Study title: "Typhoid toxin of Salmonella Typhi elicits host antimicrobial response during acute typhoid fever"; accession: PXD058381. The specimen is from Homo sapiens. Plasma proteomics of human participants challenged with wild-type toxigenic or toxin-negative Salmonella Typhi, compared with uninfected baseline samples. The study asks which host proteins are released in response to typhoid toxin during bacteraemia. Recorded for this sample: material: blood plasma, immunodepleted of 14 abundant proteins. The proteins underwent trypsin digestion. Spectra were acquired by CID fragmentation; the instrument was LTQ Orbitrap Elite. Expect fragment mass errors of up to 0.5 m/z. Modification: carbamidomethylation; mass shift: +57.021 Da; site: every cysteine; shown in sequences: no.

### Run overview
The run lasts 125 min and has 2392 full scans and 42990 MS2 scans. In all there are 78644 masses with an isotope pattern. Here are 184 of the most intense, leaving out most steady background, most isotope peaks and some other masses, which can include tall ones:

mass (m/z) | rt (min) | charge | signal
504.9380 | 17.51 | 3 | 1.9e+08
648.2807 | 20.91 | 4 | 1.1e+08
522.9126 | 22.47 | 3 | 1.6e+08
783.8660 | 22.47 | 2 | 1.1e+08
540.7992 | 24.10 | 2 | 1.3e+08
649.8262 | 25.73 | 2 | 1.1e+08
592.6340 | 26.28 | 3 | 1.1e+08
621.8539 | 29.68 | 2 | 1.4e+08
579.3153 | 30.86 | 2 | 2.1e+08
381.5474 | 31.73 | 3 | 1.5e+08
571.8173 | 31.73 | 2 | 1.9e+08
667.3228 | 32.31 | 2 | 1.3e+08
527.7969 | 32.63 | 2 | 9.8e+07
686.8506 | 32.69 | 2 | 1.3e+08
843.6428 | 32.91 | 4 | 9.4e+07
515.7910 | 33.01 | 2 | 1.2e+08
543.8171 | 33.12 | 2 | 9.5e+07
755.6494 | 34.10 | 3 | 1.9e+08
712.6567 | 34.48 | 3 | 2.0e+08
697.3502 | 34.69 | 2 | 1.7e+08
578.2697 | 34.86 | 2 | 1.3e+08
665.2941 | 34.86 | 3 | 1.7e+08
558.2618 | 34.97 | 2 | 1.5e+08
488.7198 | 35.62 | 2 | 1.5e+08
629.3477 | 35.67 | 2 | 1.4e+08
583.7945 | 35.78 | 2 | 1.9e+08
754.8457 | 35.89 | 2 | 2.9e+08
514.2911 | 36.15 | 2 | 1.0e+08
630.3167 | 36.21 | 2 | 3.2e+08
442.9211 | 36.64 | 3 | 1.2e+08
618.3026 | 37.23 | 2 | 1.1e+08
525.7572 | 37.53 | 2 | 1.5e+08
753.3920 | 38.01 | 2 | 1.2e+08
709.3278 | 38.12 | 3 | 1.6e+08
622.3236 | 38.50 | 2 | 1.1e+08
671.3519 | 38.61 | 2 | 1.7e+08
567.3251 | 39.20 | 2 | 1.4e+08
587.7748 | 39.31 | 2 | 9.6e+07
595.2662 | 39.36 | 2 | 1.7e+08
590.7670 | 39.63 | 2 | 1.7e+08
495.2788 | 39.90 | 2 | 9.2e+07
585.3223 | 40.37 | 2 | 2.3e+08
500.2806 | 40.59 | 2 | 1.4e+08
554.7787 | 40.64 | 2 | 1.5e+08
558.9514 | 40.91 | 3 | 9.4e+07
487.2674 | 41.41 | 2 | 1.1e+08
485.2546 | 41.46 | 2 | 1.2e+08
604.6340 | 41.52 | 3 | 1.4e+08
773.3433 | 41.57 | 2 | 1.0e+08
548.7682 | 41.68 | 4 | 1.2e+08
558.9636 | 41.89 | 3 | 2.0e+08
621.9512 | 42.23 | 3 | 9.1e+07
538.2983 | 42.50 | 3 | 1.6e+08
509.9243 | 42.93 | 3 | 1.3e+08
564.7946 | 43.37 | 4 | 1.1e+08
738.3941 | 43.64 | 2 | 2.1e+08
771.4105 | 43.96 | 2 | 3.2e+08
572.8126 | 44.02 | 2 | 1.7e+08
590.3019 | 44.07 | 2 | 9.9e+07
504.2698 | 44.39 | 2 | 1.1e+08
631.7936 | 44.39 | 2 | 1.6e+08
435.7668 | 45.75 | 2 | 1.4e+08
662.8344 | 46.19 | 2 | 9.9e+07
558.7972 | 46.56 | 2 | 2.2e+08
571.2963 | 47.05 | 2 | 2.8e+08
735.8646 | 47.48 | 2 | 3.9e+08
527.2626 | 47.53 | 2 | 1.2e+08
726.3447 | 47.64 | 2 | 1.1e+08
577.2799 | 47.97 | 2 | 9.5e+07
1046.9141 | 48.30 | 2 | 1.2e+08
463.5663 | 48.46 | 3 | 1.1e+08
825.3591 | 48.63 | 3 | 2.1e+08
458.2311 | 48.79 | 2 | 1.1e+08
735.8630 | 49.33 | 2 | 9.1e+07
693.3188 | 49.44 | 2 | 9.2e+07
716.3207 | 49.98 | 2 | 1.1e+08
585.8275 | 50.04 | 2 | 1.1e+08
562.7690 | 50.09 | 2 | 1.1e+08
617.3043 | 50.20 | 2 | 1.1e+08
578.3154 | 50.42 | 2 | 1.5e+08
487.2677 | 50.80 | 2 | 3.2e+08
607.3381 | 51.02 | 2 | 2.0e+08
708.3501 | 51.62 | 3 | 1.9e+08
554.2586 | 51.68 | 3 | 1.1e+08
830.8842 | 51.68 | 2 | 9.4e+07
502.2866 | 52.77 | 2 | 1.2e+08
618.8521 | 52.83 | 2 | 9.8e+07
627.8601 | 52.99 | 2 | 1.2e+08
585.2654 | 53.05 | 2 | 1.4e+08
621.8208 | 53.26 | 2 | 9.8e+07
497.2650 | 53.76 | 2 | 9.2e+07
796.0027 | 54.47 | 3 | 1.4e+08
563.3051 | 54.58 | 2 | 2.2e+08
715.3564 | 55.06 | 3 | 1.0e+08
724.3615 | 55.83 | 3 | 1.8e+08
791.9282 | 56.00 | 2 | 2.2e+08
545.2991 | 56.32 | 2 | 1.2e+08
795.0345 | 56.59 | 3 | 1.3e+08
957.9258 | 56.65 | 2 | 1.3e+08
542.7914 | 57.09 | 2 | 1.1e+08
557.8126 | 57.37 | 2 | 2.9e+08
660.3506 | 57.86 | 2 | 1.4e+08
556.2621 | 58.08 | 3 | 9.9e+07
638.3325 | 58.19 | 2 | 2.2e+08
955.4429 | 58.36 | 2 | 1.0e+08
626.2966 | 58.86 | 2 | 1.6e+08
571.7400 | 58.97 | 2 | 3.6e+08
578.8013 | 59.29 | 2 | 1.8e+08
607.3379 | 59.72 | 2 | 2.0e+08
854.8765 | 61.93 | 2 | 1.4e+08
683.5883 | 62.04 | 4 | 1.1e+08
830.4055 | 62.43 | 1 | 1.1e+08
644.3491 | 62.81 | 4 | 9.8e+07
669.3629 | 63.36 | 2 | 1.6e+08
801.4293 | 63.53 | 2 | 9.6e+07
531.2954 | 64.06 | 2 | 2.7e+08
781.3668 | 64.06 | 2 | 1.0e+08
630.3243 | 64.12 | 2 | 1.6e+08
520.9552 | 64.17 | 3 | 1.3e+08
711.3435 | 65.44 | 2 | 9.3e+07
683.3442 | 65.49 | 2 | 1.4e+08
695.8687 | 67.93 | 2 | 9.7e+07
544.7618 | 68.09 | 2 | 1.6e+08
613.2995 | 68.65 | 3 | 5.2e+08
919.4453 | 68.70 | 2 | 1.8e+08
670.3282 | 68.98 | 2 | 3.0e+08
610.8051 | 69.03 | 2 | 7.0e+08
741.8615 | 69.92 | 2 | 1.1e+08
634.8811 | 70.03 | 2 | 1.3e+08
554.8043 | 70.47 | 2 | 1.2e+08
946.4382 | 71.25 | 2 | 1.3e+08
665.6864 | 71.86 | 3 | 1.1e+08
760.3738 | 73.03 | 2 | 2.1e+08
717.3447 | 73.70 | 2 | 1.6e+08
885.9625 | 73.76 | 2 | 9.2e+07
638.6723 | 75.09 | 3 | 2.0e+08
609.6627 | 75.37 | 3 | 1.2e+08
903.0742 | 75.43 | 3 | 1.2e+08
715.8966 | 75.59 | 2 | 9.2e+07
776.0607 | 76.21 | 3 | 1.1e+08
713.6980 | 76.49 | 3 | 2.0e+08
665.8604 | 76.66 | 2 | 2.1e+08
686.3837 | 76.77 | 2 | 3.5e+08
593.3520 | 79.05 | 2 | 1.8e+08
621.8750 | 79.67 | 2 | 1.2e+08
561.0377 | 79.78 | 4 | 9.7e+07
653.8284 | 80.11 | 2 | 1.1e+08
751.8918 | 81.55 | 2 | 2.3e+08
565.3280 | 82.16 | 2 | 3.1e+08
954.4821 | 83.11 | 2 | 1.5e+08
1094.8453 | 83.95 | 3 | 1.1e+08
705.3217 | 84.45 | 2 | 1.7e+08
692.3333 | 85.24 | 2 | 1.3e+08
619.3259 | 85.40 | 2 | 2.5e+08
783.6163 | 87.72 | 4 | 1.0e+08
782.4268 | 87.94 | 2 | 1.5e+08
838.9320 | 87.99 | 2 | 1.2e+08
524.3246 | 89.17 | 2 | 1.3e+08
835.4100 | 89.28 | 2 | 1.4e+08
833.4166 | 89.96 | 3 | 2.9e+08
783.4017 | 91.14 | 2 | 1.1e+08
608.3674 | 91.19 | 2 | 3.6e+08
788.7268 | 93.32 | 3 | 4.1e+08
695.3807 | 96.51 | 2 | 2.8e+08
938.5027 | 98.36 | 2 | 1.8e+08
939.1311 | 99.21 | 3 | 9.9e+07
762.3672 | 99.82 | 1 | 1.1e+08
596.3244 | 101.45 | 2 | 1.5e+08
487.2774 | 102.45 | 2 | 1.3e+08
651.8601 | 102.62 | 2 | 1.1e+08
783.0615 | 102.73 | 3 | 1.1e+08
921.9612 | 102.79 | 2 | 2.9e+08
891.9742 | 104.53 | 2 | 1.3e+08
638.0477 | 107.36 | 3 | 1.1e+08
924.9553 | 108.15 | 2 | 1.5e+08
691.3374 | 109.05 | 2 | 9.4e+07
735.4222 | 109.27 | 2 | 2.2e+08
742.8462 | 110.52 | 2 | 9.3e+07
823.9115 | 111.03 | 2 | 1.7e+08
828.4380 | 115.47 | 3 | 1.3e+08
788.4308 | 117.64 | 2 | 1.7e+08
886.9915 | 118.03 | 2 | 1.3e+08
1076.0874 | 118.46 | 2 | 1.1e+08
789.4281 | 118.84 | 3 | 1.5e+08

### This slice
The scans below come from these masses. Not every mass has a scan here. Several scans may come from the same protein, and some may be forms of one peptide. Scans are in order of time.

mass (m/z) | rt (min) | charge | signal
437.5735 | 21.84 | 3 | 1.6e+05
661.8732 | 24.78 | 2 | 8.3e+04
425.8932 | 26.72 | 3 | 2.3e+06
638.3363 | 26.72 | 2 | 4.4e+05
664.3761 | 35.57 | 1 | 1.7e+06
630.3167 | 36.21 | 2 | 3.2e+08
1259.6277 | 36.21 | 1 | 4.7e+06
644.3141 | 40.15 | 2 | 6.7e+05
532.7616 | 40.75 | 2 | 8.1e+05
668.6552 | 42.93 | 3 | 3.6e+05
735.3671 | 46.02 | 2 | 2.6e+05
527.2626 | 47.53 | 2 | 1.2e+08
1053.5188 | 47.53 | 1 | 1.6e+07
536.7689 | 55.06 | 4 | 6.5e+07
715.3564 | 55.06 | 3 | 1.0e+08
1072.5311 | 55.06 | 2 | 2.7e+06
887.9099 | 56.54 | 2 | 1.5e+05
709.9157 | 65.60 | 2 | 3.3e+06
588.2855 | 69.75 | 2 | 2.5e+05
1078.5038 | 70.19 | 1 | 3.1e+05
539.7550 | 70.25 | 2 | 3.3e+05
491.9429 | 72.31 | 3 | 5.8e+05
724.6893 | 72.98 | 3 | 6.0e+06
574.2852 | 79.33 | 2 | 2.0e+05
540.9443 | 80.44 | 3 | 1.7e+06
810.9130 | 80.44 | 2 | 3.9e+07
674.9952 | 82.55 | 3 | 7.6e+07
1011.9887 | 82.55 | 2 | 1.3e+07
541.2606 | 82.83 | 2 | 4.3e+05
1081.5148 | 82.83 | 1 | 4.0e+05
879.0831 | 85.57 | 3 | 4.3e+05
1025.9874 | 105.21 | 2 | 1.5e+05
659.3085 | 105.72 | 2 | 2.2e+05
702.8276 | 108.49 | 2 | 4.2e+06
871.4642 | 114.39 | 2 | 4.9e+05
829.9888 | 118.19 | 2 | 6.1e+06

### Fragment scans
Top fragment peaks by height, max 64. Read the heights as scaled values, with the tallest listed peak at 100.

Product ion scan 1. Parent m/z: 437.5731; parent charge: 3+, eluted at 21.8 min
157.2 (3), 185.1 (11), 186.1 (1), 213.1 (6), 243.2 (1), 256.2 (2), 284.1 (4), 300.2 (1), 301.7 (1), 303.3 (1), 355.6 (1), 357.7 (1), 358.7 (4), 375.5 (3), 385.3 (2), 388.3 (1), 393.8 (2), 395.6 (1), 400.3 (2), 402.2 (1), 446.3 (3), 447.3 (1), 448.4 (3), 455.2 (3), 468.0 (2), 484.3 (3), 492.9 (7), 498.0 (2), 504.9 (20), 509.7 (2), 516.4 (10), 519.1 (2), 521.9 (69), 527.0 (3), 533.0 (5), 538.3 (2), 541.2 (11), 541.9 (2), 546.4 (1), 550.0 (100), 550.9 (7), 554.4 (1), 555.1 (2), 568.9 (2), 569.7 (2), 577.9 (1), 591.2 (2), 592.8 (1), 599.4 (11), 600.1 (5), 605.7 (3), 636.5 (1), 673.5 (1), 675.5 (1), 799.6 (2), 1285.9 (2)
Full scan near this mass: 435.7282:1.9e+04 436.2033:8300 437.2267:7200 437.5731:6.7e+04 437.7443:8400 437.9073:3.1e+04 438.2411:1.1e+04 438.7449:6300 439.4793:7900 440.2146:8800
Rank 1: LVNGQSHISLSK[Formyl] (confidence 0.15); or LVNGQSHISLS[Formyl]K (confidence 0.10); or LVNGQS[Formyl]HISLSK (confidence 0.10); or other (confidence 0.65)
Protein: Complement C4-A (C4A, P0C0L4) (or a close relative), if the peptide is right
Marked peaks under the best match: y1-H2O = 157.2, a2 = 185.1, b2 = 213.1, y3 = 375.5, y7 2+ = 400.3, y9 2+ = 492.9, b10-H2O 2+ = 516.4, y10-H2O 2+ or y10-NH3 2+ = 541.2, y10 2+ = 550.0, b6 or y11 2+ = 599.4

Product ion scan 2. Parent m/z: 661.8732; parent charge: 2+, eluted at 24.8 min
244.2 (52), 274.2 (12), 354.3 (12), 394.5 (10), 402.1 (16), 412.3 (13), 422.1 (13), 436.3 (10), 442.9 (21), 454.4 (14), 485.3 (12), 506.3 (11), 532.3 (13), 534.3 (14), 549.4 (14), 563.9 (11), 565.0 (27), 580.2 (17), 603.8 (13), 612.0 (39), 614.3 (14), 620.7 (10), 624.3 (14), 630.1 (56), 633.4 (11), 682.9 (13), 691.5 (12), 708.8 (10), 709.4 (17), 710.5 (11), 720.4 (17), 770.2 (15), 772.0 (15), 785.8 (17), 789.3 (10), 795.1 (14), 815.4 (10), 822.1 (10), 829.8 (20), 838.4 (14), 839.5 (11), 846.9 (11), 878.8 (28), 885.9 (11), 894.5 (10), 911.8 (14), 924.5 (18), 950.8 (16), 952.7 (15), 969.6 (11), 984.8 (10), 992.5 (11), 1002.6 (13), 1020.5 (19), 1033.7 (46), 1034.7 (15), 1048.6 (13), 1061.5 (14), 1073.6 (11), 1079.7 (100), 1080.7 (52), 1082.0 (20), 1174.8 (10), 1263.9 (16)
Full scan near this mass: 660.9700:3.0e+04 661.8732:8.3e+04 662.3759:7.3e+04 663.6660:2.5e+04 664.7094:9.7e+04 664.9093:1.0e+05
Rank 1: RPASPIST[Formyl]IQPK (confidence 0.40); or other (confidence 0.60)
Protein: Complement component C8 gamma chain (C8G, P07360), if the peptide is right
Marked peaks: y2 = 244.2, y3-H2O = 354.3, b4 = 412.3, y4 = 485.3, y5 = 614.3, b7-H2O = 691.5, b7 = 709.4, b8 = 838.4, y8-NH3 = 894.5, b10-H2O = 1061.5, b10 = 1079.7, b10 isotope = 1080.7

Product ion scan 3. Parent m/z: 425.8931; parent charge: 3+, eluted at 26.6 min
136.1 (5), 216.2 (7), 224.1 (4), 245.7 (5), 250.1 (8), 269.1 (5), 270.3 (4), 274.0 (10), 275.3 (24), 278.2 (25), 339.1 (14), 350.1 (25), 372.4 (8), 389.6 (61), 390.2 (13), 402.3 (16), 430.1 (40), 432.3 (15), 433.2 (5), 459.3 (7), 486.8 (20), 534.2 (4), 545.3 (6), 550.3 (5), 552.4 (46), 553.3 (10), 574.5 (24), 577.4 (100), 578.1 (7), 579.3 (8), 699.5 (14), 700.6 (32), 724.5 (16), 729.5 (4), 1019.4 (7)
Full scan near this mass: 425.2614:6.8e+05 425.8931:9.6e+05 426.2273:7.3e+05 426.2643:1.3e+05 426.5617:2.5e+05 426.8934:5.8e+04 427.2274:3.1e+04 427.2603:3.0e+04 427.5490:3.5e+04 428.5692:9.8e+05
Rank 1: RLCFFYNKK (confidence 0.99)
Protein: Afamin (AFM, P43652)
Marked peaks: imm(Y) = 136.1, y2 = 275.3, y5 2+ = 350.1, y3-NH3 = 372.4, y3 = 389.6, a3 = 402.3, b3 = 430.1, y4 = 552.4, y4 isotope = 553.3, b4 = 577.4, y5 = 699.5, b5 = 724.5

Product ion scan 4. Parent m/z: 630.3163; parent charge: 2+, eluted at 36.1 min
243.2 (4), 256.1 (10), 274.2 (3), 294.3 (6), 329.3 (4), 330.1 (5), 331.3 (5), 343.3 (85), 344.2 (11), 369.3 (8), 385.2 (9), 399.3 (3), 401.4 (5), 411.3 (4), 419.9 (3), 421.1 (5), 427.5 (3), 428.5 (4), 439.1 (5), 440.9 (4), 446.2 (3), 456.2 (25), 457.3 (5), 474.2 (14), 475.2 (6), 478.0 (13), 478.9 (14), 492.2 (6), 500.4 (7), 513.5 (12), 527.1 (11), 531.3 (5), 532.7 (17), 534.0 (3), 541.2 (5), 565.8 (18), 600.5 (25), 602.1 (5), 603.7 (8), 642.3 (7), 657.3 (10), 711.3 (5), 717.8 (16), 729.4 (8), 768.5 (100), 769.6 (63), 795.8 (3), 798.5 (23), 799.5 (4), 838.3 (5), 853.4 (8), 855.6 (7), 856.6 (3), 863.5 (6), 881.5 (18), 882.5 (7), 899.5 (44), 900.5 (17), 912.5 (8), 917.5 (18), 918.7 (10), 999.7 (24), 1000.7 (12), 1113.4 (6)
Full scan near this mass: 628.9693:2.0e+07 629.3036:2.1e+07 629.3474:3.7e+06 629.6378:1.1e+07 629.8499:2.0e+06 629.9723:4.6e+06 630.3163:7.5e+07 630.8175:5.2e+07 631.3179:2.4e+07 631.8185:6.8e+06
Rank 1: EMSGSPASGIPVK (confidence 0.99)
Protein: Complement C4-A (C4A, P0C0L4) (or a close relative)
Marked peaks: b2-H2O = 243.2, b3-H2O = 330.1, y3 = 343.3, y8 2+ = 385.2, y9 2+ = 428.5, b5-H2O = 474.2, b5 = 492.2, y11 2+ = 500.4, y5 = 513.5, y12 2+ = 565.8, y6 = 600.5, b7-H2O = 642.3, b8-H2O = 729.4, y8 = 768.5, y8 isotope = 769.6, y9 = 855.6, y9 isotope = 856.6, b10-H2O = 899.5, b10-H2O isotope = 900.5, y10 = 912.5, b10 = 917.5, b10 isotope = 918.7, y11 = 999.7, y11 isotope = 1000.7

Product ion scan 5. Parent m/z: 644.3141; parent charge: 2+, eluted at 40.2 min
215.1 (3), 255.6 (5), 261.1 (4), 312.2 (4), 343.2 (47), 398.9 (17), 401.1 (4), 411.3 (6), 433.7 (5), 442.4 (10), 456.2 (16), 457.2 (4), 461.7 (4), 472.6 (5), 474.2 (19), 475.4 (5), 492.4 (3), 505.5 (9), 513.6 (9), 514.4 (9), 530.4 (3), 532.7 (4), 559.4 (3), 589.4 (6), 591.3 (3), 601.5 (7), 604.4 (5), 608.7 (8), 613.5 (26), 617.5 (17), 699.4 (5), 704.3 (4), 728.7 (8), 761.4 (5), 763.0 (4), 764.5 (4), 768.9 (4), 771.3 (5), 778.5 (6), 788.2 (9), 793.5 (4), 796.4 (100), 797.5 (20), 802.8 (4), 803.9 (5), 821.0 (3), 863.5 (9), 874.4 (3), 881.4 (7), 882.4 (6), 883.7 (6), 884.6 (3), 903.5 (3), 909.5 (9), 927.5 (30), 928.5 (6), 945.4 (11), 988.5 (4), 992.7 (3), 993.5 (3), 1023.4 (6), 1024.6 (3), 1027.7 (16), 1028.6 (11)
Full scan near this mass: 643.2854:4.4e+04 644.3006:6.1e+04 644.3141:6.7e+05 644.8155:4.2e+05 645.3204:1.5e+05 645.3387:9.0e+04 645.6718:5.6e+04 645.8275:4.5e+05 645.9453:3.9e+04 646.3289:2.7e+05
Against scan 4, the neutral mass is about 28.00 Da heavier. Shared peaks include scan 4's b5, y3 and y5. Moved by the same mass, divided by the ion's charge: scan 4's b10 to 945.4, y8 to 796.4, y8 2+ to 398.9, y9 2+ to 442.4, y11 to 1027.7.
Rank 1: EMSGSPAS[Formyl]GIPVK (confidence 0.85); or other (confidence 0.15)
Protein: Complement C4-A (C4A, P0C0L4) (or a close relative)
Marked peaks: b2 = 261.1, y3 = 343.2, y8 2+ = 398.9, y9 2+ = 442.4, y4 = 456.2, y4 isotope = 457.2, b5-H2O = 474.2, b5 = 492.4, y11-H2O 2+ = 505.5, y5 = 513.6, b6 = 589.4, y7 = 699.4, y8-H2O = 778.5, y8 = 796.4, y8 isotope = 797.5, b10-H2O = 927.5, b10-H2O isotope = 928.5, b10 = 945.4, y11 = 1027.7, y11 isotope = 1028.6

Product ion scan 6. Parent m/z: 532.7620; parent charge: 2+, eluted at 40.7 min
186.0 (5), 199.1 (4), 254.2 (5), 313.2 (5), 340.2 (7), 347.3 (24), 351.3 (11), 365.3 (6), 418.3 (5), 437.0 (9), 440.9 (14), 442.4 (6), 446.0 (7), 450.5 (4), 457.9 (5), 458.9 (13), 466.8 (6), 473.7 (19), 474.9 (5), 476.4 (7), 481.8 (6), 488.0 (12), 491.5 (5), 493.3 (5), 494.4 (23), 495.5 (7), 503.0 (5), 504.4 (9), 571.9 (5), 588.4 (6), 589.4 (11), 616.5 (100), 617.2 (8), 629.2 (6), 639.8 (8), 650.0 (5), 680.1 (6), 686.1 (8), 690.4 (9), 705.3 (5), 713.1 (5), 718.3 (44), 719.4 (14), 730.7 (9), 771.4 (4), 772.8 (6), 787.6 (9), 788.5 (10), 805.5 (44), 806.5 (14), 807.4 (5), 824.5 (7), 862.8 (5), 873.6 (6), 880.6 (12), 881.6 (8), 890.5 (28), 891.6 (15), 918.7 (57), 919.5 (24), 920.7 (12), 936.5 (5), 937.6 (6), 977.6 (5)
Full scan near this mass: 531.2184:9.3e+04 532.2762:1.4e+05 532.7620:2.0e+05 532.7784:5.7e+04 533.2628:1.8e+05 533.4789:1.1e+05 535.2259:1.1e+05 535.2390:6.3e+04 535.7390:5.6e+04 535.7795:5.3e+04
Rank 1: [Formyl]-RPCFESLK (confidence 0.85); or other (confidence 0.15)
Protein: Afamin (AFM, P43652)
Marked peaks: a2 = 254.2, y3 = 347.3, y7 2+ = 440.9, b3 = 442.4, y4 = 476.4, b4 = 589.4, a5 = 690.4, b5 = 718.3, b5 isotope = 719.4, b6 = 805.5, b6 isotope = 806.5, y7 = 880.6, y7 isotope = 881.6, a7 = 890.5, b7 = 918.7, b7 isotope = 919.5

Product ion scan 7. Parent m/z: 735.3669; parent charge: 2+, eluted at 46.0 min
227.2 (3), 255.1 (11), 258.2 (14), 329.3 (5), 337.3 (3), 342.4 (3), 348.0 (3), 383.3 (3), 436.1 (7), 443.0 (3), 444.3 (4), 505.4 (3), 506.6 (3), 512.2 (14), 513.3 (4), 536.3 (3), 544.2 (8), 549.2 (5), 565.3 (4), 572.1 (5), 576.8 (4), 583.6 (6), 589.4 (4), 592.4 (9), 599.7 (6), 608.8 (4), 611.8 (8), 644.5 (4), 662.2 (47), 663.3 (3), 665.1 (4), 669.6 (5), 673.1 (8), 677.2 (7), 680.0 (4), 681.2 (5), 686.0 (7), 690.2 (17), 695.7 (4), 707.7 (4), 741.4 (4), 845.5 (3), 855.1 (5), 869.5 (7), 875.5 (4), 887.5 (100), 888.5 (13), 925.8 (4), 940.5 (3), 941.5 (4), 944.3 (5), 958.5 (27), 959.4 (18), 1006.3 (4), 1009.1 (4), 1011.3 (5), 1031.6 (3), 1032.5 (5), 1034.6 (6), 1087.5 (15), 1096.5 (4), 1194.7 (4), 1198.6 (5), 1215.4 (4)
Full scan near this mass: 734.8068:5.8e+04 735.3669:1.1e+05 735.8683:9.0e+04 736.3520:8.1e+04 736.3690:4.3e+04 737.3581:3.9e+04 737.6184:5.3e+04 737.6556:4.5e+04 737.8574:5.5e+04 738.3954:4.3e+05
Rank 1: [Formyl]-LIQEAPKPECEK (confidence 0.90)
Protein: C4b-binding protein beta chain (C4BPB, P20851)
Marked peaks: a2 = 227.2, b2 = 255.1, y2-H2O = 258.2, b3 = 383.3, b4 = 512.2, b4 isotope = 513.3, y9 2+ = 544.2, y5 = 662.2, y7-H2O = 869.5, y7 = 887.5, y7 isotope = 888.5, y8-H2O = 940.5, y8-NH3 = 941.5, y8 = 958.5, y8 isotope = 959.4, b9 = 1034.6, y9 = 1087.5, b10 = 1194.7, y10-NH3 = 1198.6

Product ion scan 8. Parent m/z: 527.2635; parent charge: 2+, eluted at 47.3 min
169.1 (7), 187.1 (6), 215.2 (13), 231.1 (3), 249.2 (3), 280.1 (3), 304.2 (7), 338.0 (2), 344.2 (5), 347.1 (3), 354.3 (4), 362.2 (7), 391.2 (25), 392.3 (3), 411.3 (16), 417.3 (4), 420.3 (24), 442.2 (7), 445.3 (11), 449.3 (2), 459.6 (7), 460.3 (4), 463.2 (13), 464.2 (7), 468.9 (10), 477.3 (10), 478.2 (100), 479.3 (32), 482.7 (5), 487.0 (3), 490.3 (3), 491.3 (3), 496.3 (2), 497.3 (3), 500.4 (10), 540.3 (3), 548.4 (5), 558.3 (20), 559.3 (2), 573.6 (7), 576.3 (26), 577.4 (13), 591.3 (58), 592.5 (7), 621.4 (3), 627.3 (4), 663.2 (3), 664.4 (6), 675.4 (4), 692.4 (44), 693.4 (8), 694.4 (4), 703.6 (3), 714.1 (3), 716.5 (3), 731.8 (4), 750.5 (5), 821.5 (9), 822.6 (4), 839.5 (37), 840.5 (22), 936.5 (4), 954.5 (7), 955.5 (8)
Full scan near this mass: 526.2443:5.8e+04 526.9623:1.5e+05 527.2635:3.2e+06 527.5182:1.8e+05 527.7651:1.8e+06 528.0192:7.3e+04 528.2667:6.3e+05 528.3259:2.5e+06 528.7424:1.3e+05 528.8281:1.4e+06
Rank 1: VDFTLSSER (confidence 0.99)
Protein: Complement C4-A (C4A, P0C0L4) (or a close relative)
Marked peaks: a2 = 187.1, b2 = 215.2, y2 = 304.2, b3-H2O = 344.2, b3 = 362.2, y3 = 391.2, y3 isotope = 392.3, y7-H2O 2+ = 411.3, y7 2+ = 420.3, b4-H2O = 445.3, y4-H2O = 460.3, b4 = 463.2, y8-H2O 2+ = 468.9, y4 = 478.2, y4 isotope = 479.3, b5-H2O = 558.3, b5-H2O isotope = 559.3, b5 = 576.3, b5 isotope = 577.4, y5 = 591.3, y6-NH3 = 675.4, y6 = 692.4, y6 isotope = 693.4, b7 = 750.5, y7-H2O = 821.5, y7-H2O isotope = 822.6, y7 = 839.5, y7 isotope = 840.5, y8-H2O = 936.5, y8 = 954.5

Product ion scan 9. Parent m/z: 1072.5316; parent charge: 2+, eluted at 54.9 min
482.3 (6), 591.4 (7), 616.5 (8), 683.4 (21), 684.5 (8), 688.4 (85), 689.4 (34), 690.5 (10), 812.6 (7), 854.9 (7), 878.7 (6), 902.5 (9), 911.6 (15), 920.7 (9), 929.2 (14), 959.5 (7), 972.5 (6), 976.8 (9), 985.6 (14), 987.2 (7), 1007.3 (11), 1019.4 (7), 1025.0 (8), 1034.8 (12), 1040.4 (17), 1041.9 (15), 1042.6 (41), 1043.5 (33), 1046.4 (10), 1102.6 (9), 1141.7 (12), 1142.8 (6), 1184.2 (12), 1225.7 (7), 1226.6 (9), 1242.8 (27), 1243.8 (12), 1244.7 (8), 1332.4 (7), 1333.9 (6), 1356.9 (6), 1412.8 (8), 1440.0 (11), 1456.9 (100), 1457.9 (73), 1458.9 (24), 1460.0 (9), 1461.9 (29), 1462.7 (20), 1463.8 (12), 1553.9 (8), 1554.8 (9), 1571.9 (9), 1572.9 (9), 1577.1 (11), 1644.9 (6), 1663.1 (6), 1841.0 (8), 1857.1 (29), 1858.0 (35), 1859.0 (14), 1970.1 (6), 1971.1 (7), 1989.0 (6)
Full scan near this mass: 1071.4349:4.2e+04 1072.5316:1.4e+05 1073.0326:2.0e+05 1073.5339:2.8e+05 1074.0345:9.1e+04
Rank 1: MRPSTDTITVMVENSHGLR (confidence 0.99)
Protein: Complement C4-A (C4A, P0C0L4) (or a close relative)
Marked peaks: y4 = 482.3, y6 = 683.4, y6 isotope = 684.5, b6 = 688.4, b6 isotope = 689.4, y7 = 812.6, b8 = 902.5, y8 = 911.6, y17 2+ or b17 2+ = 929.2, b9-H2O = 985.6, y18 2+ = 1007.3, y9 = 1042.6, y9 isotope = 1043.5, b10 = 1102.6, y10 = 1141.7, y10 isotope = 1142.8, y11-NH3 = 1225.7, y11 = 1242.8, y11 isotope = 1243.8, y13 = 1456.9, y13 isotope = 1457.9, b13 = 1461.9, b13 isotope = 1462.7, y14-H2O = 1553.9, y14-NH3 = 1554.8, y14 = 1571.9, y14 isotope = 1572.9, b15-H2O = 1644.9, b15 = 1663.1, y17 = 1857.1, y17 isotope = 1858.0, b18 = 1970.1, b18 isotope = 1971.1

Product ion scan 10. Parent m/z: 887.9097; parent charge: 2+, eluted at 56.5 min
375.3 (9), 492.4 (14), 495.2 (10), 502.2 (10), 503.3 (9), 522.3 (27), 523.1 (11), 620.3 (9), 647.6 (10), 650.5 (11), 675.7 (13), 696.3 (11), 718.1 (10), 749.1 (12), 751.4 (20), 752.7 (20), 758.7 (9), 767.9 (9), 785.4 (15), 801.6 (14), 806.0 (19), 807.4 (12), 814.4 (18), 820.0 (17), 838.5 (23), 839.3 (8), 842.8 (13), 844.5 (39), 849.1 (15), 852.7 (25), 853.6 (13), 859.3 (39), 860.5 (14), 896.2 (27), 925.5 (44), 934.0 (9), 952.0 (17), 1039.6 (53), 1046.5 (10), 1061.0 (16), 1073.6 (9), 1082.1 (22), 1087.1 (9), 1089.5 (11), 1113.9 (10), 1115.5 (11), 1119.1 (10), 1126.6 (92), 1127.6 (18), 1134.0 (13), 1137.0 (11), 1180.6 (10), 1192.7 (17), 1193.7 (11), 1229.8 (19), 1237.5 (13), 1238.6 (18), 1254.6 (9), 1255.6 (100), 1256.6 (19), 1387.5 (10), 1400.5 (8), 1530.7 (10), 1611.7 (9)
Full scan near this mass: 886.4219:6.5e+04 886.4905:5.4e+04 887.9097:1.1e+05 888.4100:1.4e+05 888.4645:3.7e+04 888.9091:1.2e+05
Rank 1: FSDGLESNSSTQFEVK (confidence 0.99)
Protein: Complement C4-A (C4A, P0C0L4) (or a close relative)
Marked peaks: y3 = 375.3, b5-H2O = 502.2, y4 = 522.3, y4 isotope = 523.1, y5 = 650.5, y6 = 751.4, y15 2+ = 814.4, y7 = 838.5, y7 isotope = 839.3, y8 = 925.5, y9 = 1039.6, y10 = 1126.6, y10 isotope = 1127.6, y11-NH3 = 1238.6, y11 = 1255.6, y11 isotope = 1256.6, b13 = 1400.5, b15-NH3 = 1611.7

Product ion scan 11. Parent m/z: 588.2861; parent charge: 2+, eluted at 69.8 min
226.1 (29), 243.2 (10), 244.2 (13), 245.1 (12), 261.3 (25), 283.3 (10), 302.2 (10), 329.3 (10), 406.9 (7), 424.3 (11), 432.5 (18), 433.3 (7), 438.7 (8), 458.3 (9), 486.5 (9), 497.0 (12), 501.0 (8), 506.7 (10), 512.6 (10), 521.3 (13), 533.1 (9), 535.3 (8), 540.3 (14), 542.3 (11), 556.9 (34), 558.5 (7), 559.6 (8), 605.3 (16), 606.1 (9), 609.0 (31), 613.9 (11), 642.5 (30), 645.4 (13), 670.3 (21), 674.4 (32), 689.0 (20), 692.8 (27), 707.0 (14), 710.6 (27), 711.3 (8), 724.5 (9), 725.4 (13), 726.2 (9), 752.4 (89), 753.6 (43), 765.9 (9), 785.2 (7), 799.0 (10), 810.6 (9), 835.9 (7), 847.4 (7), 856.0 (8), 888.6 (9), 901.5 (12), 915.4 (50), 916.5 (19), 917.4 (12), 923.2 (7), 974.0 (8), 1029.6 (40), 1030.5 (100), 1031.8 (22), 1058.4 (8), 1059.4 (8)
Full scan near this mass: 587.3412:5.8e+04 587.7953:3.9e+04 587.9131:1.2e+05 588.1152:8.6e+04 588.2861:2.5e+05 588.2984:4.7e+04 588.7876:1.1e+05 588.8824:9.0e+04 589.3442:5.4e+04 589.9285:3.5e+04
Rank 1: [Formyl]-RLCFFYNK (confidence 0.70); or other (confidence 0.30)
Protein: Afamin (AFM, P43652), if the peptide is right
Marked peaks: y2-H2O = 243.2, y2 = 261.3, y3 = 424.3, b3 = 458.3, b4 = 605.3, b4 isotope = 606.1, b5 = 752.4, b6 = 915.4, b6 isotope = 916.5, b7 = 1029.6

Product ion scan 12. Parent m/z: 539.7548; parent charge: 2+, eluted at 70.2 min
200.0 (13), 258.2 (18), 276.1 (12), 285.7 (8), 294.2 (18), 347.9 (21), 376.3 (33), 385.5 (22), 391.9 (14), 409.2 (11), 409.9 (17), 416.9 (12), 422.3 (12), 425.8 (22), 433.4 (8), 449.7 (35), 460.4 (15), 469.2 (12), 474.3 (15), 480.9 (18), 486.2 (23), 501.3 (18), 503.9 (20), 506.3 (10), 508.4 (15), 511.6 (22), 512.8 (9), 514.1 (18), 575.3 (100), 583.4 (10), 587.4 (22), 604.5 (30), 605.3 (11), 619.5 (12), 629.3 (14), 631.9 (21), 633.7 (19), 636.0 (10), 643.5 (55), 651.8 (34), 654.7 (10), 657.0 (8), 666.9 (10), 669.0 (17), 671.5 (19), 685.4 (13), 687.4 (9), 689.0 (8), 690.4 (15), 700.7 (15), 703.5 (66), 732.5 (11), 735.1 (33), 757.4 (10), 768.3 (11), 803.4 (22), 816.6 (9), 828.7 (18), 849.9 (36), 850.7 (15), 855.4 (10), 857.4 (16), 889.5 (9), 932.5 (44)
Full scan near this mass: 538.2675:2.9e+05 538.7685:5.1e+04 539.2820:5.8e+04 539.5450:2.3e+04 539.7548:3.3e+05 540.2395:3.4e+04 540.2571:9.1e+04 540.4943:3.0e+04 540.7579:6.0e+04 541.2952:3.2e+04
Rank 1: [Formyl]-AEFQDALEK (confidence 0.90)
Protein: Complement C4-A (C4A, P0C0L4) (or a close relative)
Marked peaks: y2-H2O = 258.2, y2 = 276.1, b3 = 376.3, y7 2+ = 425.8, y4 = 460.4, b4-H2O = 486.2, y5 = 575.3, y6-H2O = 685.4, b6 = 690.4, y6 = 703.5, b7 = 803.4, b8 = 932.5

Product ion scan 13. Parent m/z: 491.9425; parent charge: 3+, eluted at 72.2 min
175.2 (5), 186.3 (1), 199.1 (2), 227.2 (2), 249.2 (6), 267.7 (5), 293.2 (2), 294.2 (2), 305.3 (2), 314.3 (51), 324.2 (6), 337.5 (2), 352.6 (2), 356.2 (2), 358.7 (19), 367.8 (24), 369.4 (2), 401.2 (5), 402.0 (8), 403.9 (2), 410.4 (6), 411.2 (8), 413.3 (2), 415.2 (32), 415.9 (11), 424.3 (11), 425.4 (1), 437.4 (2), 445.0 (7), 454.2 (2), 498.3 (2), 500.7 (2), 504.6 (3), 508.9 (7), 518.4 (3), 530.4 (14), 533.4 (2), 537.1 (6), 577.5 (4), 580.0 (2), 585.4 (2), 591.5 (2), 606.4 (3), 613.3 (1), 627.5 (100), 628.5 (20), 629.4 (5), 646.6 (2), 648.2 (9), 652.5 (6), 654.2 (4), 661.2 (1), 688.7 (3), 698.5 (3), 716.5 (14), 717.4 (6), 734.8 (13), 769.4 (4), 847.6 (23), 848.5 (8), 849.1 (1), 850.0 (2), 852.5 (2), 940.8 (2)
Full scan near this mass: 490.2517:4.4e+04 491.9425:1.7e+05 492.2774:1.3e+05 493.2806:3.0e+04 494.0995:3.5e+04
Rank 1: [Formyl]-RHPDLSIPELLR (confidence 0.80); or other (confidence 0.20)
Protein: Afamin (AFM, P43652), if the peptide is right
Marked peaks: y1 = 175.2, b4 2+ = 267.7, y5 2+ = 314.3, b5 2+ = 324.2, b9 3+ or b6-H2O 2+ = 358.7, b6 2+ = 367.8, b7-H2O 2+ = 415.2, b7 2+ = 424.3, y4 = 530.4, y5 = 627.5, y5 isotope = 628.5, b6-H2O = 716.5, b6-H2O isotope = 717.4, b7 = 847.6, b7 isotope = 848.5

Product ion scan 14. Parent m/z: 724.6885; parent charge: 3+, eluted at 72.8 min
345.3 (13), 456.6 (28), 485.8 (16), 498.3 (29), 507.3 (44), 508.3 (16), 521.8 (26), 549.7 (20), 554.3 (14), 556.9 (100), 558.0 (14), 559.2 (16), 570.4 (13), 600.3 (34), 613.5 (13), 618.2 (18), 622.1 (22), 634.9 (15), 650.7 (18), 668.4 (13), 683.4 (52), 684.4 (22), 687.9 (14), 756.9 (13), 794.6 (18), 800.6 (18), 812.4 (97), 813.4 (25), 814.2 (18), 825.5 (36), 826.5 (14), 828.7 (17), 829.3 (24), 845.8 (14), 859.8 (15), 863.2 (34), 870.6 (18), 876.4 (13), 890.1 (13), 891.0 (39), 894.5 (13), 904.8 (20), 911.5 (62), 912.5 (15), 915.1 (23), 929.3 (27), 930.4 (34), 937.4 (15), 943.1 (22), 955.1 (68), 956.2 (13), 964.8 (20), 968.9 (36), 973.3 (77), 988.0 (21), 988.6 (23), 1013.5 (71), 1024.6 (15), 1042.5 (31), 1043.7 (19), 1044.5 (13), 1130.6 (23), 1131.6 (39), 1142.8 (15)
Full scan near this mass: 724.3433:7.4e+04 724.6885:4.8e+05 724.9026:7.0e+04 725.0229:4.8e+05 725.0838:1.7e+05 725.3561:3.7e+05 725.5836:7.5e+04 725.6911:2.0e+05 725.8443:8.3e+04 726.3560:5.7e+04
Rank 1: [Formyl]-MRPSTDTITVMVENSHGLR (confidence 0.45); or MRPSTDT[Formyl]ITVMVENSHGLR (confidence 0.25); or MRPS[Formyl]TDTITVMVENSHGLR (confidence 0.15); or MRPST[Formyl]DTITVMVENSHGLR (confidence 0.05); or other (confidence 0.10)
Protein: Complement C4-A (C4A, P0C0L4) (or a close relative)
Marked peaks under the best match: y3 = 345.3, b9-H2O 2+ = 507.3, y9 2+ = 521.8, b10-H2O 2+ = 556.9, y11 2+ = 622.1, y6 = 683.4, y6 isotope = 684.4, y7 = 812.4, y7 isotope = 813.4, y8-NH3 = 894.5, y8 = 911.5, y8 isotope = 912.5, y17 2+ = 929.3, b8 = 930.4, b17 2+ = 943.1, b9-H2O = 1013.5, y9 = 1042.5, y9 isotope = 1043.7, b10 = 1130.6

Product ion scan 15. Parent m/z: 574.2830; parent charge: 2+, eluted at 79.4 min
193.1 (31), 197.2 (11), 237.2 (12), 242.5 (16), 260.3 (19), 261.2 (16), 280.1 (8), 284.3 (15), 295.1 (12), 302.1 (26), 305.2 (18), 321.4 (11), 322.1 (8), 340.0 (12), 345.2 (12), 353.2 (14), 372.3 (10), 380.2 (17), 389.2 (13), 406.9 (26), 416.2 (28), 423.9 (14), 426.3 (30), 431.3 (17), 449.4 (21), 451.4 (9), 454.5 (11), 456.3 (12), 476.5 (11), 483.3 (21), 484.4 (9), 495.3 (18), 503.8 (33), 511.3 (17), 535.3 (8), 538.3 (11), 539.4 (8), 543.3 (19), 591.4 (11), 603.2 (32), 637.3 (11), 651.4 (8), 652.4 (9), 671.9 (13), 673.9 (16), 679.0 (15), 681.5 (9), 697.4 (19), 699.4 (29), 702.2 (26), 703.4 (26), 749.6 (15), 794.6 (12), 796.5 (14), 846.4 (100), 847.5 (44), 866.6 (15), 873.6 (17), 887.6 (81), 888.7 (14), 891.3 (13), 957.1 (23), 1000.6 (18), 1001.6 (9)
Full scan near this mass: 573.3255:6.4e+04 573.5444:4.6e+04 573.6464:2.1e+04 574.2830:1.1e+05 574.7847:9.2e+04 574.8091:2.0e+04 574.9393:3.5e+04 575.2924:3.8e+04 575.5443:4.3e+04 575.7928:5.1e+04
Relative to scan 3, this peptide measures about 128.11 Da lighter. Recurring here: that scan's y3 and y5. Moved by the same mass: that scan's b3 to 302.1 (b2 here).
Rank 1: [Formyl]-LCFFYNKK (confidence 0.85); or other (confidence 0.15)
Protein: Afamin (AFM, P43652)
Marked peaks: b2-H2O = 284.3, b2 = 302.1, y3-NH3 = 372.3, y3 = 389.2, y6 2+ = 423.9, b3-H2O = 431.3, y7 2+ = 503.8, y5 = 699.4, y6 = 846.4, y6 isotope = 847.5

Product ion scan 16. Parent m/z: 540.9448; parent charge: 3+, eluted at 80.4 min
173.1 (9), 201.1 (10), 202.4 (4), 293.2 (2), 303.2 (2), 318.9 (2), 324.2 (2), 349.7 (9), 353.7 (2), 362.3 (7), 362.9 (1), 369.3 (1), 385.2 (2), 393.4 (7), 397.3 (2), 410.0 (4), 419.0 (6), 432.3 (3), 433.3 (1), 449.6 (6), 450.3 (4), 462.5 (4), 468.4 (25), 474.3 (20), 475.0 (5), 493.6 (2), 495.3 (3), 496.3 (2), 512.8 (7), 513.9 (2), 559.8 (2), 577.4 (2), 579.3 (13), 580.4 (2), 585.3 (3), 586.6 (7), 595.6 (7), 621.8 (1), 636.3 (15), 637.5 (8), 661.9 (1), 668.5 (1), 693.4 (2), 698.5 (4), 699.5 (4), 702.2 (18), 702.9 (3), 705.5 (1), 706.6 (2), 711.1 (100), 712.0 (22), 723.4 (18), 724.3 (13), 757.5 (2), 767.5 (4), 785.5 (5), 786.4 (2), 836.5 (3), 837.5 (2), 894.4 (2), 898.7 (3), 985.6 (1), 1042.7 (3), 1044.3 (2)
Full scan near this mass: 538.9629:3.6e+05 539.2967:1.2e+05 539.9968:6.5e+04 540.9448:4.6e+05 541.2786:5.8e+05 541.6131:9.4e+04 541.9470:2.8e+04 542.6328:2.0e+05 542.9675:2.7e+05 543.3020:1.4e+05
Rank 1: SLPVSDSVLSGFEQR (confidence 0.99)
Protein: Complement component C8 gamma chain (C8G, P07360)
Marked peaks: a2 = 173.1, b2 = 201.1, y6 2+ = 362.3, b8 2+ = 393.4, b4 = 397.3, y7 2+ = 419.0, y3 = 432.3, y8 2+ = 468.4, b11-H2O 2+ = 512.8, y4 = 579.3, y4 isotope = 580.4, y5 = 636.3, y5 isotope = 637.5, y13-H2O 2+ or y13-NH3 2+ = 702.2, y13 2+ = 711.1, y6 = 723.4, b8 = 785.5, b8 isotope = 786.4, y7 = 836.5, y7 isotope = 837.5, b10 = 985.6, b11 = 1042.7

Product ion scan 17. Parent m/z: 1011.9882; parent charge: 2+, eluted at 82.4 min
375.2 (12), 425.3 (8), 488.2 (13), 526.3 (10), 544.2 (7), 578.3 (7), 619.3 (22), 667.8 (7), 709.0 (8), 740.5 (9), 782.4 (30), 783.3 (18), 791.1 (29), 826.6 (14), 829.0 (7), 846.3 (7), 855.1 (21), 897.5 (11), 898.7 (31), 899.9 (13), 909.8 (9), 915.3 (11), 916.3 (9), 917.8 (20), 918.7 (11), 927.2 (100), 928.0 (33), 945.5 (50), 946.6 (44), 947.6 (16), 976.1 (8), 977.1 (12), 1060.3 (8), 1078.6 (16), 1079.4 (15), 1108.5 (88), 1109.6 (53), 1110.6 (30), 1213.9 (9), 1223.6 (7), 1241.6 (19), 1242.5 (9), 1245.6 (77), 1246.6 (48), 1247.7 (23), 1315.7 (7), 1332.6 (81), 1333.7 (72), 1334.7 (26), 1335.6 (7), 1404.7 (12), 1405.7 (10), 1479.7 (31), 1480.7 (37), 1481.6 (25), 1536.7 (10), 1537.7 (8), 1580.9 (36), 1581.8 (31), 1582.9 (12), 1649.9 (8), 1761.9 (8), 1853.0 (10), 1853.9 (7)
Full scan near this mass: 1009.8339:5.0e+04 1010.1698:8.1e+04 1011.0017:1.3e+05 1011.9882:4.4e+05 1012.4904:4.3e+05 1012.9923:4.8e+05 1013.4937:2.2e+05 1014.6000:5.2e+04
Rank 1: AVGSGATFSHYYYMILSR (confidence 0.99)
Protein: Complement C4-A (C4A, P0C0L4) (or a close relative)
Marked peaks: y3 = 375.2, b6-H2O = 425.3, y4 = 488.2, b7-H2O = 526.3, b7 = 544.2, y5 = 619.3, y11 2+ = 740.5, y6 = 782.4, y6 isotope = 783.3, y12 2+ = 791.1, y13 2+ = 826.6, y14 2+ = 855.1, b10-H2O = 897.5, y15 2+ = 898.7, b10 = 915.3, y16 2+ = 927.2, y7 = 945.5, b11-H2O = 1060.3, b11 = 1078.6, y8 = 1108.5, y8 isotope = 1109.6, b12-H2O = 1223.6, b12 = 1241.6, b12 isotope = 1242.5, y9 = 1245.6, y9 isotope = 1246.6, y10-NH3 = 1315.7, y10 = 1332.6, y10 isotope = 1333.7, b13 = 1404.7, b13 isotope = 1405.7, y11 = 1479.7, y12 = 1580.9, y12 isotope = 1581.8, b16 = 1761.9, y16 = 1853.0, y16 isotope = 1853.9

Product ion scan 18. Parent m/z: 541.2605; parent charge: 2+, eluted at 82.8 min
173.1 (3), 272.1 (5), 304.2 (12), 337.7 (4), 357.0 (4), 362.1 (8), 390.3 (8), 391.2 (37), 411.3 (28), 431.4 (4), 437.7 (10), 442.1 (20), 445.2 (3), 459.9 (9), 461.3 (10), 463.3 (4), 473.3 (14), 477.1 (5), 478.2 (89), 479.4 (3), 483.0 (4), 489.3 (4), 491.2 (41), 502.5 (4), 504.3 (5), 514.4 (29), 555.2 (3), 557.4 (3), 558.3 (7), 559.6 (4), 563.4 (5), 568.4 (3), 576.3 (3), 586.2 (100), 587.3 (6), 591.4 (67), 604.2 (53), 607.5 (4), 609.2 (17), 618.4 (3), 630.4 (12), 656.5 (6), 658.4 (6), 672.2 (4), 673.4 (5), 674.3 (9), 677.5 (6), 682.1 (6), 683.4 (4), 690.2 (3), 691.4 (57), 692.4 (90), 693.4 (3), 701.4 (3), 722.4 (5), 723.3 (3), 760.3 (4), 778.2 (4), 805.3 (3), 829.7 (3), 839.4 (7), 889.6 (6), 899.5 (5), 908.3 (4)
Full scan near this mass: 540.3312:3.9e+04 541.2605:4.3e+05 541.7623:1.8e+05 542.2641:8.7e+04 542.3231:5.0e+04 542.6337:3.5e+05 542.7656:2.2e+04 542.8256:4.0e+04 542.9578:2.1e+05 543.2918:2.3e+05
Relative to scan 8, this peptide measures about 27.99 Da heavier. Recurring here: that scan's y2, y3, y4, y5, y6 and y7. Shifted by that mass: scan 8's b3 to 390.3, b4 to 491.2, b5 to 604.2.
Rank 1: [Formyl]-VDFTLSSER (confidence 0.90)
Protein: Complement C4-A (C4A, P0C0L4) (or a close relative)
Marked peaks: y2 = 304.2, a3 = 362.1, b3 = 390.3, y3 = 391.2, y7-H2O 2+ = 411.3, y4-NH3 = 461.3, b4-H2O = 473.3, y4 = 478.2, b4 = 491.2, b5-H2O = 586.2, b5-H2O isotope = 587.3, y5 = 591.4, b5 = 604.2, b6-H2O = 673.4, y6-H2O or b6-NH3 = 674.3, b6 = 691.4, y6 = 692.4, y6 isotope = 693.4, b7-H2O = 760.3, y7 = 839.4

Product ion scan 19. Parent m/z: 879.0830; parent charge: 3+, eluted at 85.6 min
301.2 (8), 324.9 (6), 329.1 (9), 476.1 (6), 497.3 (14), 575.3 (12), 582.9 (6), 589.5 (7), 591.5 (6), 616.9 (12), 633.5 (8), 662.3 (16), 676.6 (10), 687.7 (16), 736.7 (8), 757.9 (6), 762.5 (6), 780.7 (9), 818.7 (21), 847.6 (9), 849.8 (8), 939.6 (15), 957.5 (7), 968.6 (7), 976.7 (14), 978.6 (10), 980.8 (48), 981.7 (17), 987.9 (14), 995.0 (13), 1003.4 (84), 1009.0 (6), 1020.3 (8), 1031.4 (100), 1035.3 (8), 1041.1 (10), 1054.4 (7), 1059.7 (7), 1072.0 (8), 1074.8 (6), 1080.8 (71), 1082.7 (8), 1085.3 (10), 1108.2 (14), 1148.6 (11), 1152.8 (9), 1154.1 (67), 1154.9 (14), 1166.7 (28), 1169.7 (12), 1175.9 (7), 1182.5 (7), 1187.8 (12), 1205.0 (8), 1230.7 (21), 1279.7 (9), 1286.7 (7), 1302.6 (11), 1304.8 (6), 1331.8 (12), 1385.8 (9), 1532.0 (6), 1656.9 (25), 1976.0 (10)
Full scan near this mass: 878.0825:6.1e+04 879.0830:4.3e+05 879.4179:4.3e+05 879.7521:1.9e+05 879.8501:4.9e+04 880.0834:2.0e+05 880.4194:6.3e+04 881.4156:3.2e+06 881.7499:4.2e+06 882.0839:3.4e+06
Rank 1: [Formyl]-YHFVTPLTSMVVTKPEDNEDER (confidence 0.75); or other (confidence 0.25)
Protein: Inter-alpha-trypsin inhibitor heavy chain H3 (ITIH3, Q06033), if the peptide is right
Marked peaks: a2 = 301.2, b2 = 329.1, b3 = 476.1, b4 = 575.3, y10 2+ = 616.9, y5 = 662.3, y18 3+ = 687.7, b17-H2O 2+ = 978.6, y17 2+ = 980.8, b17 2+ = 987.9, y8 = 1003.4, y18 2+ = 1031.4, y19 2+ = 1080.8, y20 2+ = 1154.1, b20 2+ = 1166.7, b11-H2O = 1286.7, b11 = 1304.8, y11 = 1331.8, b12-H2O = 1385.8

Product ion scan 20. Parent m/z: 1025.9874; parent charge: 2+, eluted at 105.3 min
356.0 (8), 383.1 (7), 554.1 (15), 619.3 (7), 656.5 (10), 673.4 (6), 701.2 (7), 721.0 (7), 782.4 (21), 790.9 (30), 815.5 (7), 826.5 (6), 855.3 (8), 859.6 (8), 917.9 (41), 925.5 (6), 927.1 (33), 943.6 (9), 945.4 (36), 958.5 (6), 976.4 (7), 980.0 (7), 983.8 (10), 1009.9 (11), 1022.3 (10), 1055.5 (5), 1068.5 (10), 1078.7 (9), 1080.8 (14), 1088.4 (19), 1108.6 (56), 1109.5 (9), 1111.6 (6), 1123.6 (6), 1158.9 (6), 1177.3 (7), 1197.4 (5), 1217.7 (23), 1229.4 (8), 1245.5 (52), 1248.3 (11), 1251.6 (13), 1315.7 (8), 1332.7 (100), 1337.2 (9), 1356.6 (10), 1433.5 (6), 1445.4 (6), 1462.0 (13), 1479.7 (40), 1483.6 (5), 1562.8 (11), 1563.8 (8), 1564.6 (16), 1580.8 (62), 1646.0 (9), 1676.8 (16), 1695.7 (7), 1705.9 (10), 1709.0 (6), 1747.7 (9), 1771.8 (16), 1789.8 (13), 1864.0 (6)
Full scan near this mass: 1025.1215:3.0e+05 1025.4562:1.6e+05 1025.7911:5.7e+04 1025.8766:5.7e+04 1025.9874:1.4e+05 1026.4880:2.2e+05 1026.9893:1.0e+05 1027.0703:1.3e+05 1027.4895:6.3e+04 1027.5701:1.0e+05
Against scan 17, this peptide measures about 28.00 Da heavier. Shared peaks include that scan's y9, y10, y11, y12, y12 2+, y13 2+, y14 2+ and y16 2+. Shifted by that mass: scan 17's b16 to 1789.8.
Rank 1: [Formyl]-AVGSGATFSHYYYMILSR (confidence 0.80); or other (confidence 0.20)
Protein: Complement C4-A (C4A, P0C0L4) (or a close relative), if the peptide is right
Marked peaks: y5 = 619.3, b8-H2O = 701.2, y6 = 782.4, y12 2+ = 790.9, y13 2+ = 826.5, y14 2+ = 855.3, y16-H2O 2+ = 917.9, b10-H2O = 925.5, y16 2+ = 927.1, y7 = 945.4, y17 2+ = 976.4, y8 = 1108.6, y8 isotope = 1109.5, y9 = 1245.5, b12-H2O = 1251.6, y10-NH3 = 1315.7, y10 = 1332.7, y11 = 1479.7, y12-H2O = 1562.8, y12 = 1580.8, b15 = 1676.8, y14 = 1709.0, b16-H2O = 1771.8, b16 = 1789.8

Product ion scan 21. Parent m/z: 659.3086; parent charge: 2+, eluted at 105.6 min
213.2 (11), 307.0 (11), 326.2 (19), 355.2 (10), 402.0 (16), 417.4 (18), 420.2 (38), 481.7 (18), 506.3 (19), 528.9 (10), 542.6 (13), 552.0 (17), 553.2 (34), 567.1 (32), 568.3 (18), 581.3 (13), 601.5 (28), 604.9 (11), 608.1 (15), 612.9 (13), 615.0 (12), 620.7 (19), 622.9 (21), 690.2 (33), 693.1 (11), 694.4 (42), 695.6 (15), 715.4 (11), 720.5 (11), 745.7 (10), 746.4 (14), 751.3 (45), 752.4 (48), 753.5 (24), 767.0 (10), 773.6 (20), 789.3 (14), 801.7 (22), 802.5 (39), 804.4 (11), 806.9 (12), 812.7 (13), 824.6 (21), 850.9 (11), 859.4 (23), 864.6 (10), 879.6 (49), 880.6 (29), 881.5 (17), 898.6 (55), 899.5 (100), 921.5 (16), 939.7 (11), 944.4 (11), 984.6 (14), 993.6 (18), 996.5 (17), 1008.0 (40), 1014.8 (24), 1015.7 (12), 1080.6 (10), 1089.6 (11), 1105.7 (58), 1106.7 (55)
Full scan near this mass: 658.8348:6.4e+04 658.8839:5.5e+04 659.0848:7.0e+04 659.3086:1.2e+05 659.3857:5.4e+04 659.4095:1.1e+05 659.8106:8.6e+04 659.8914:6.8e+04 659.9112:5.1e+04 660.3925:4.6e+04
Rank 1: [Formyl]-DYIFGNYIER (confidence 0.70); or other (confidence 0.30)
Protein: Inter-alpha-trypsin inhibitor heavy chain H3 (ITIH3, Q06033), if the peptide is right
Marked peaks: b2 = 307.0, y3 = 417.4, b3 = 420.2, y8 2+ = 506.3, b4 = 567.1, y5 = 694.4, y5 isotope = 695.6, y6 = 751.3, y7 = 898.6, b8-H2O = 996.5

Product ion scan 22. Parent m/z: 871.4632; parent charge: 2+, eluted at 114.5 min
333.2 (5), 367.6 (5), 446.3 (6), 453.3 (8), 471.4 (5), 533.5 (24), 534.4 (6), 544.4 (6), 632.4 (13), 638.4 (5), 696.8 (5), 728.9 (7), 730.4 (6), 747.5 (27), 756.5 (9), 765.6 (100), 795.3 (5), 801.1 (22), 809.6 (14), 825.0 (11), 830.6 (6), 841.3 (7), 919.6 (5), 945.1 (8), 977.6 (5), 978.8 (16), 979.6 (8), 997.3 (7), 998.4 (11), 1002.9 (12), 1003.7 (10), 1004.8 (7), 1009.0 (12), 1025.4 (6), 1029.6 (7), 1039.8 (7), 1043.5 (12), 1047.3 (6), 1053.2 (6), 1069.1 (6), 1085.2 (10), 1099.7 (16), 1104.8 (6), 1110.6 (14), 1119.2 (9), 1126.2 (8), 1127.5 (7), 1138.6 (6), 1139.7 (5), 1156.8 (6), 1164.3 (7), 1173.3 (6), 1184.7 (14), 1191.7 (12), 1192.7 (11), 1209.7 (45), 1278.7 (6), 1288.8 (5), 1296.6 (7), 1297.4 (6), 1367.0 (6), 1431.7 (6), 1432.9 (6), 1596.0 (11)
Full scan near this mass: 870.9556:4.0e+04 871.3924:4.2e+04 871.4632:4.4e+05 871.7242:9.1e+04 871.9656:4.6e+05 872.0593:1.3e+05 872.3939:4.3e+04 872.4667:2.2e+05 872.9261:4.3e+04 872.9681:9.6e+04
Rank 1: [Formyl]-IAPQLSTEELVSLGEK (confidence 0.90)
Protein: Afamin (AFM, P43652)
Marked peaks: y3 = 333.2, y4 = 446.3, y5 or b5-H2O = 533.5, y6 = 632.4, b6 = 638.4, y14-H2O 2+ = 756.5, y14 2+ = 765.6, y15 2+ = 801.1, y10 = 1104.8, b10 = 1110.6, y11 = 1191.7, b11 = 1209.7, b12-H2O = 1278.7, b12 = 1296.6, y13 = 1432.9, b15 = 1596.0

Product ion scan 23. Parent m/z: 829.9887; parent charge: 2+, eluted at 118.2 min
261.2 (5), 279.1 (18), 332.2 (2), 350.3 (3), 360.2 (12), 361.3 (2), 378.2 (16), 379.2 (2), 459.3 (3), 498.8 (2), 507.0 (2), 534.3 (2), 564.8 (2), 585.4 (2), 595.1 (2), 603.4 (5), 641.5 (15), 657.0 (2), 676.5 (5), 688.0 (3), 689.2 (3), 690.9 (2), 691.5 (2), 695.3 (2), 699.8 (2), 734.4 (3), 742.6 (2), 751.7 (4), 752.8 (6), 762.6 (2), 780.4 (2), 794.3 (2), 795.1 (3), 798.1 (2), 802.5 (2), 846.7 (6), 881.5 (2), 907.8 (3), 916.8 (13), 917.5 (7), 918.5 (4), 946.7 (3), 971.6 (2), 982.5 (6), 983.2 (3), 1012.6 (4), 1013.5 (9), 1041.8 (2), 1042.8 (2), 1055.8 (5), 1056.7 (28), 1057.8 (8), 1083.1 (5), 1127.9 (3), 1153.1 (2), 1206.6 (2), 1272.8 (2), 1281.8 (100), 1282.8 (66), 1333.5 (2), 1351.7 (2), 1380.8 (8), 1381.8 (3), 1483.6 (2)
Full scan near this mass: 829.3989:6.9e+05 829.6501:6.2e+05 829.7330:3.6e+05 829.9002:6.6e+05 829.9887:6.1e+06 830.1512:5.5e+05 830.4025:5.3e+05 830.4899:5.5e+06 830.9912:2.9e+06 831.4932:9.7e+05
Rank 1: [Formyl]-HLVPGAPFLLQALVR (confidence 0.65); or other (confidence 0.35)
Protein: Complement C4-A (C4A, P0C0L4) (or a close relative), if the peptide is right
Marked peaks: b2-H2O = 261.2, b2 = 279.1, a3 = 350.3, b3-H2O = 360.2, b3-H2O isotope = 361.3, b3 = 378.2, b3 isotope = 379.2, b6-H2O = 585.4, b6 = 603.4, y12 2+ = 641.5, y9 = 1056.7, y9 isotope = 1057.8, b12 = 1272.8, y12 = 1281.8, y12 isotope = 1282.8, y13 = 1380.8, y13 isotope = 1381.8

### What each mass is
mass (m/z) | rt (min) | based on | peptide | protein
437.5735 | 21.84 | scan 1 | LVNGQSHISLSK[Formyl] (only a guess) | C4A (or a close relative), if the peptide is right
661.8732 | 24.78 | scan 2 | RPASPIST[Formyl]IQPK (only a guess) | C8G, if the peptide is right
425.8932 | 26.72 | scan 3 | RLCFFYNKK | AFM
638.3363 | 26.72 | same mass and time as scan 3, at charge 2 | RLCFFYNKK | AFM
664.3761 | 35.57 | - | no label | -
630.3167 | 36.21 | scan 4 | EMSGSPASGIPVK | C4A (or a close relative)
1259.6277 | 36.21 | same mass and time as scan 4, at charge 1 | EMSGSPASGIPVK | C4A (or a close relative)
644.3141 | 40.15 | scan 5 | EMSGSPAS[Formyl]GIPVK | C4A (or a close relative)
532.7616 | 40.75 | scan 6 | [Formyl]-RPCFESLK | AFM
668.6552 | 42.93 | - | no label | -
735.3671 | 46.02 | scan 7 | [Formyl]-LIQEAPKPECEK | C4BPB
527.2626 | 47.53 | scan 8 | VDFTLSSER | C4A (or a close relative)
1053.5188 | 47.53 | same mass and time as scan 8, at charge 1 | VDFTLSSER | C4A (or a close relative)
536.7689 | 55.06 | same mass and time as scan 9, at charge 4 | MRPSTDTITVMVENSHGLR | C4A (or a close relative)
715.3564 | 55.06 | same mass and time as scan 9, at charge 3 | MRPSTDTITVMVENSHGLR | C4A (or a close relative)
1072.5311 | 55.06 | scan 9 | MRPSTDTITVMVENSHGLR | C4A (or a close relative)
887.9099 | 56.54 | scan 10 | FSDGLESNSSTQFEVK | C4A (or a close relative)
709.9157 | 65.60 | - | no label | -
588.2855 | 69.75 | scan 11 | [Formyl]-RLCFFYNK (uncertain) | AFM, if the peptide is right
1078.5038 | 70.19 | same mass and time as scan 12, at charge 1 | [Formyl]-AEFQDALEK | C4A (or a close relative)
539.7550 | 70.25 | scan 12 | [Formyl]-AEFQDALEK | C4A (or a close relative)
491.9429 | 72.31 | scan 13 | [Formyl]-RHPDLSIPELLR (uncertain) | AFM, if the peptide is right
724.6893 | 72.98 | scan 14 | [Formyl]-MRPSTDTITVMVENSHGLR (site uncertain) | C4A (or a close relative)
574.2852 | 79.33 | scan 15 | [Formyl]-LCFFYNKK | AFM
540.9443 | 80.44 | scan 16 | SLPVSDSVLSGFEQR | C8G
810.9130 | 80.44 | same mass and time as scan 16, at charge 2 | SLPVSDSVLSGFEQR | C8G
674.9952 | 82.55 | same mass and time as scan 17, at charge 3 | AVGSGATFSHYYYMILSR | C4A (or a close relative)
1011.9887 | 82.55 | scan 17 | AVGSGATFSHYYYMILSR | C4A (or a close relative)
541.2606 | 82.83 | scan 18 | [Formyl]-VDFTLSSER | C4A (or a close relative)
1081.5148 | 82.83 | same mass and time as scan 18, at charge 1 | [Formyl]-VDFTLSSER | C4A (or a close relative)
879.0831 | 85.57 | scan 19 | [Formyl]-YHFVTPLTSMVVTKPEDNEDER (uncertain) | ITIH3, if the peptide is right
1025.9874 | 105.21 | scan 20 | [Formyl]-AVGSGATFSHYYYMILSR (uncertain) | C4A (or a close relative), if the peptide is right
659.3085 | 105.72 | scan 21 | [Formyl]-DYIFGNYIER (uncertain) | ITIH3, if the peptide is right
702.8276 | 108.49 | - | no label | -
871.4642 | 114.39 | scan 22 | [Formyl]-IAPQLSTEELVSLGEK | AFM
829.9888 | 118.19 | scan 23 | [Formyl]-HLVPGAPFLLQALVR (uncertain) | C4A (or a close relative), if the peptide is right

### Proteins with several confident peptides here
- Scans 3, 6, 15 and 22: 4 peptides of Afamin (AFM, P43652). These scans cover residues 122-130, 438-453 and 507-514 of its 599 residues. Scans 11 and 13 may belong here too.
- Scans 4, 5, 8, 9, 10, 12, 14, 17 and 18: 6 peptides of Complement C4-A (C4A, P0C0L4). These scans cover residues 72-80, 167-185, 219-234, 317-325, 392-404 and 495-512 of its 1744 residues. Each could also come from a close relative. Scans 1, 20 and 23 may belong here too.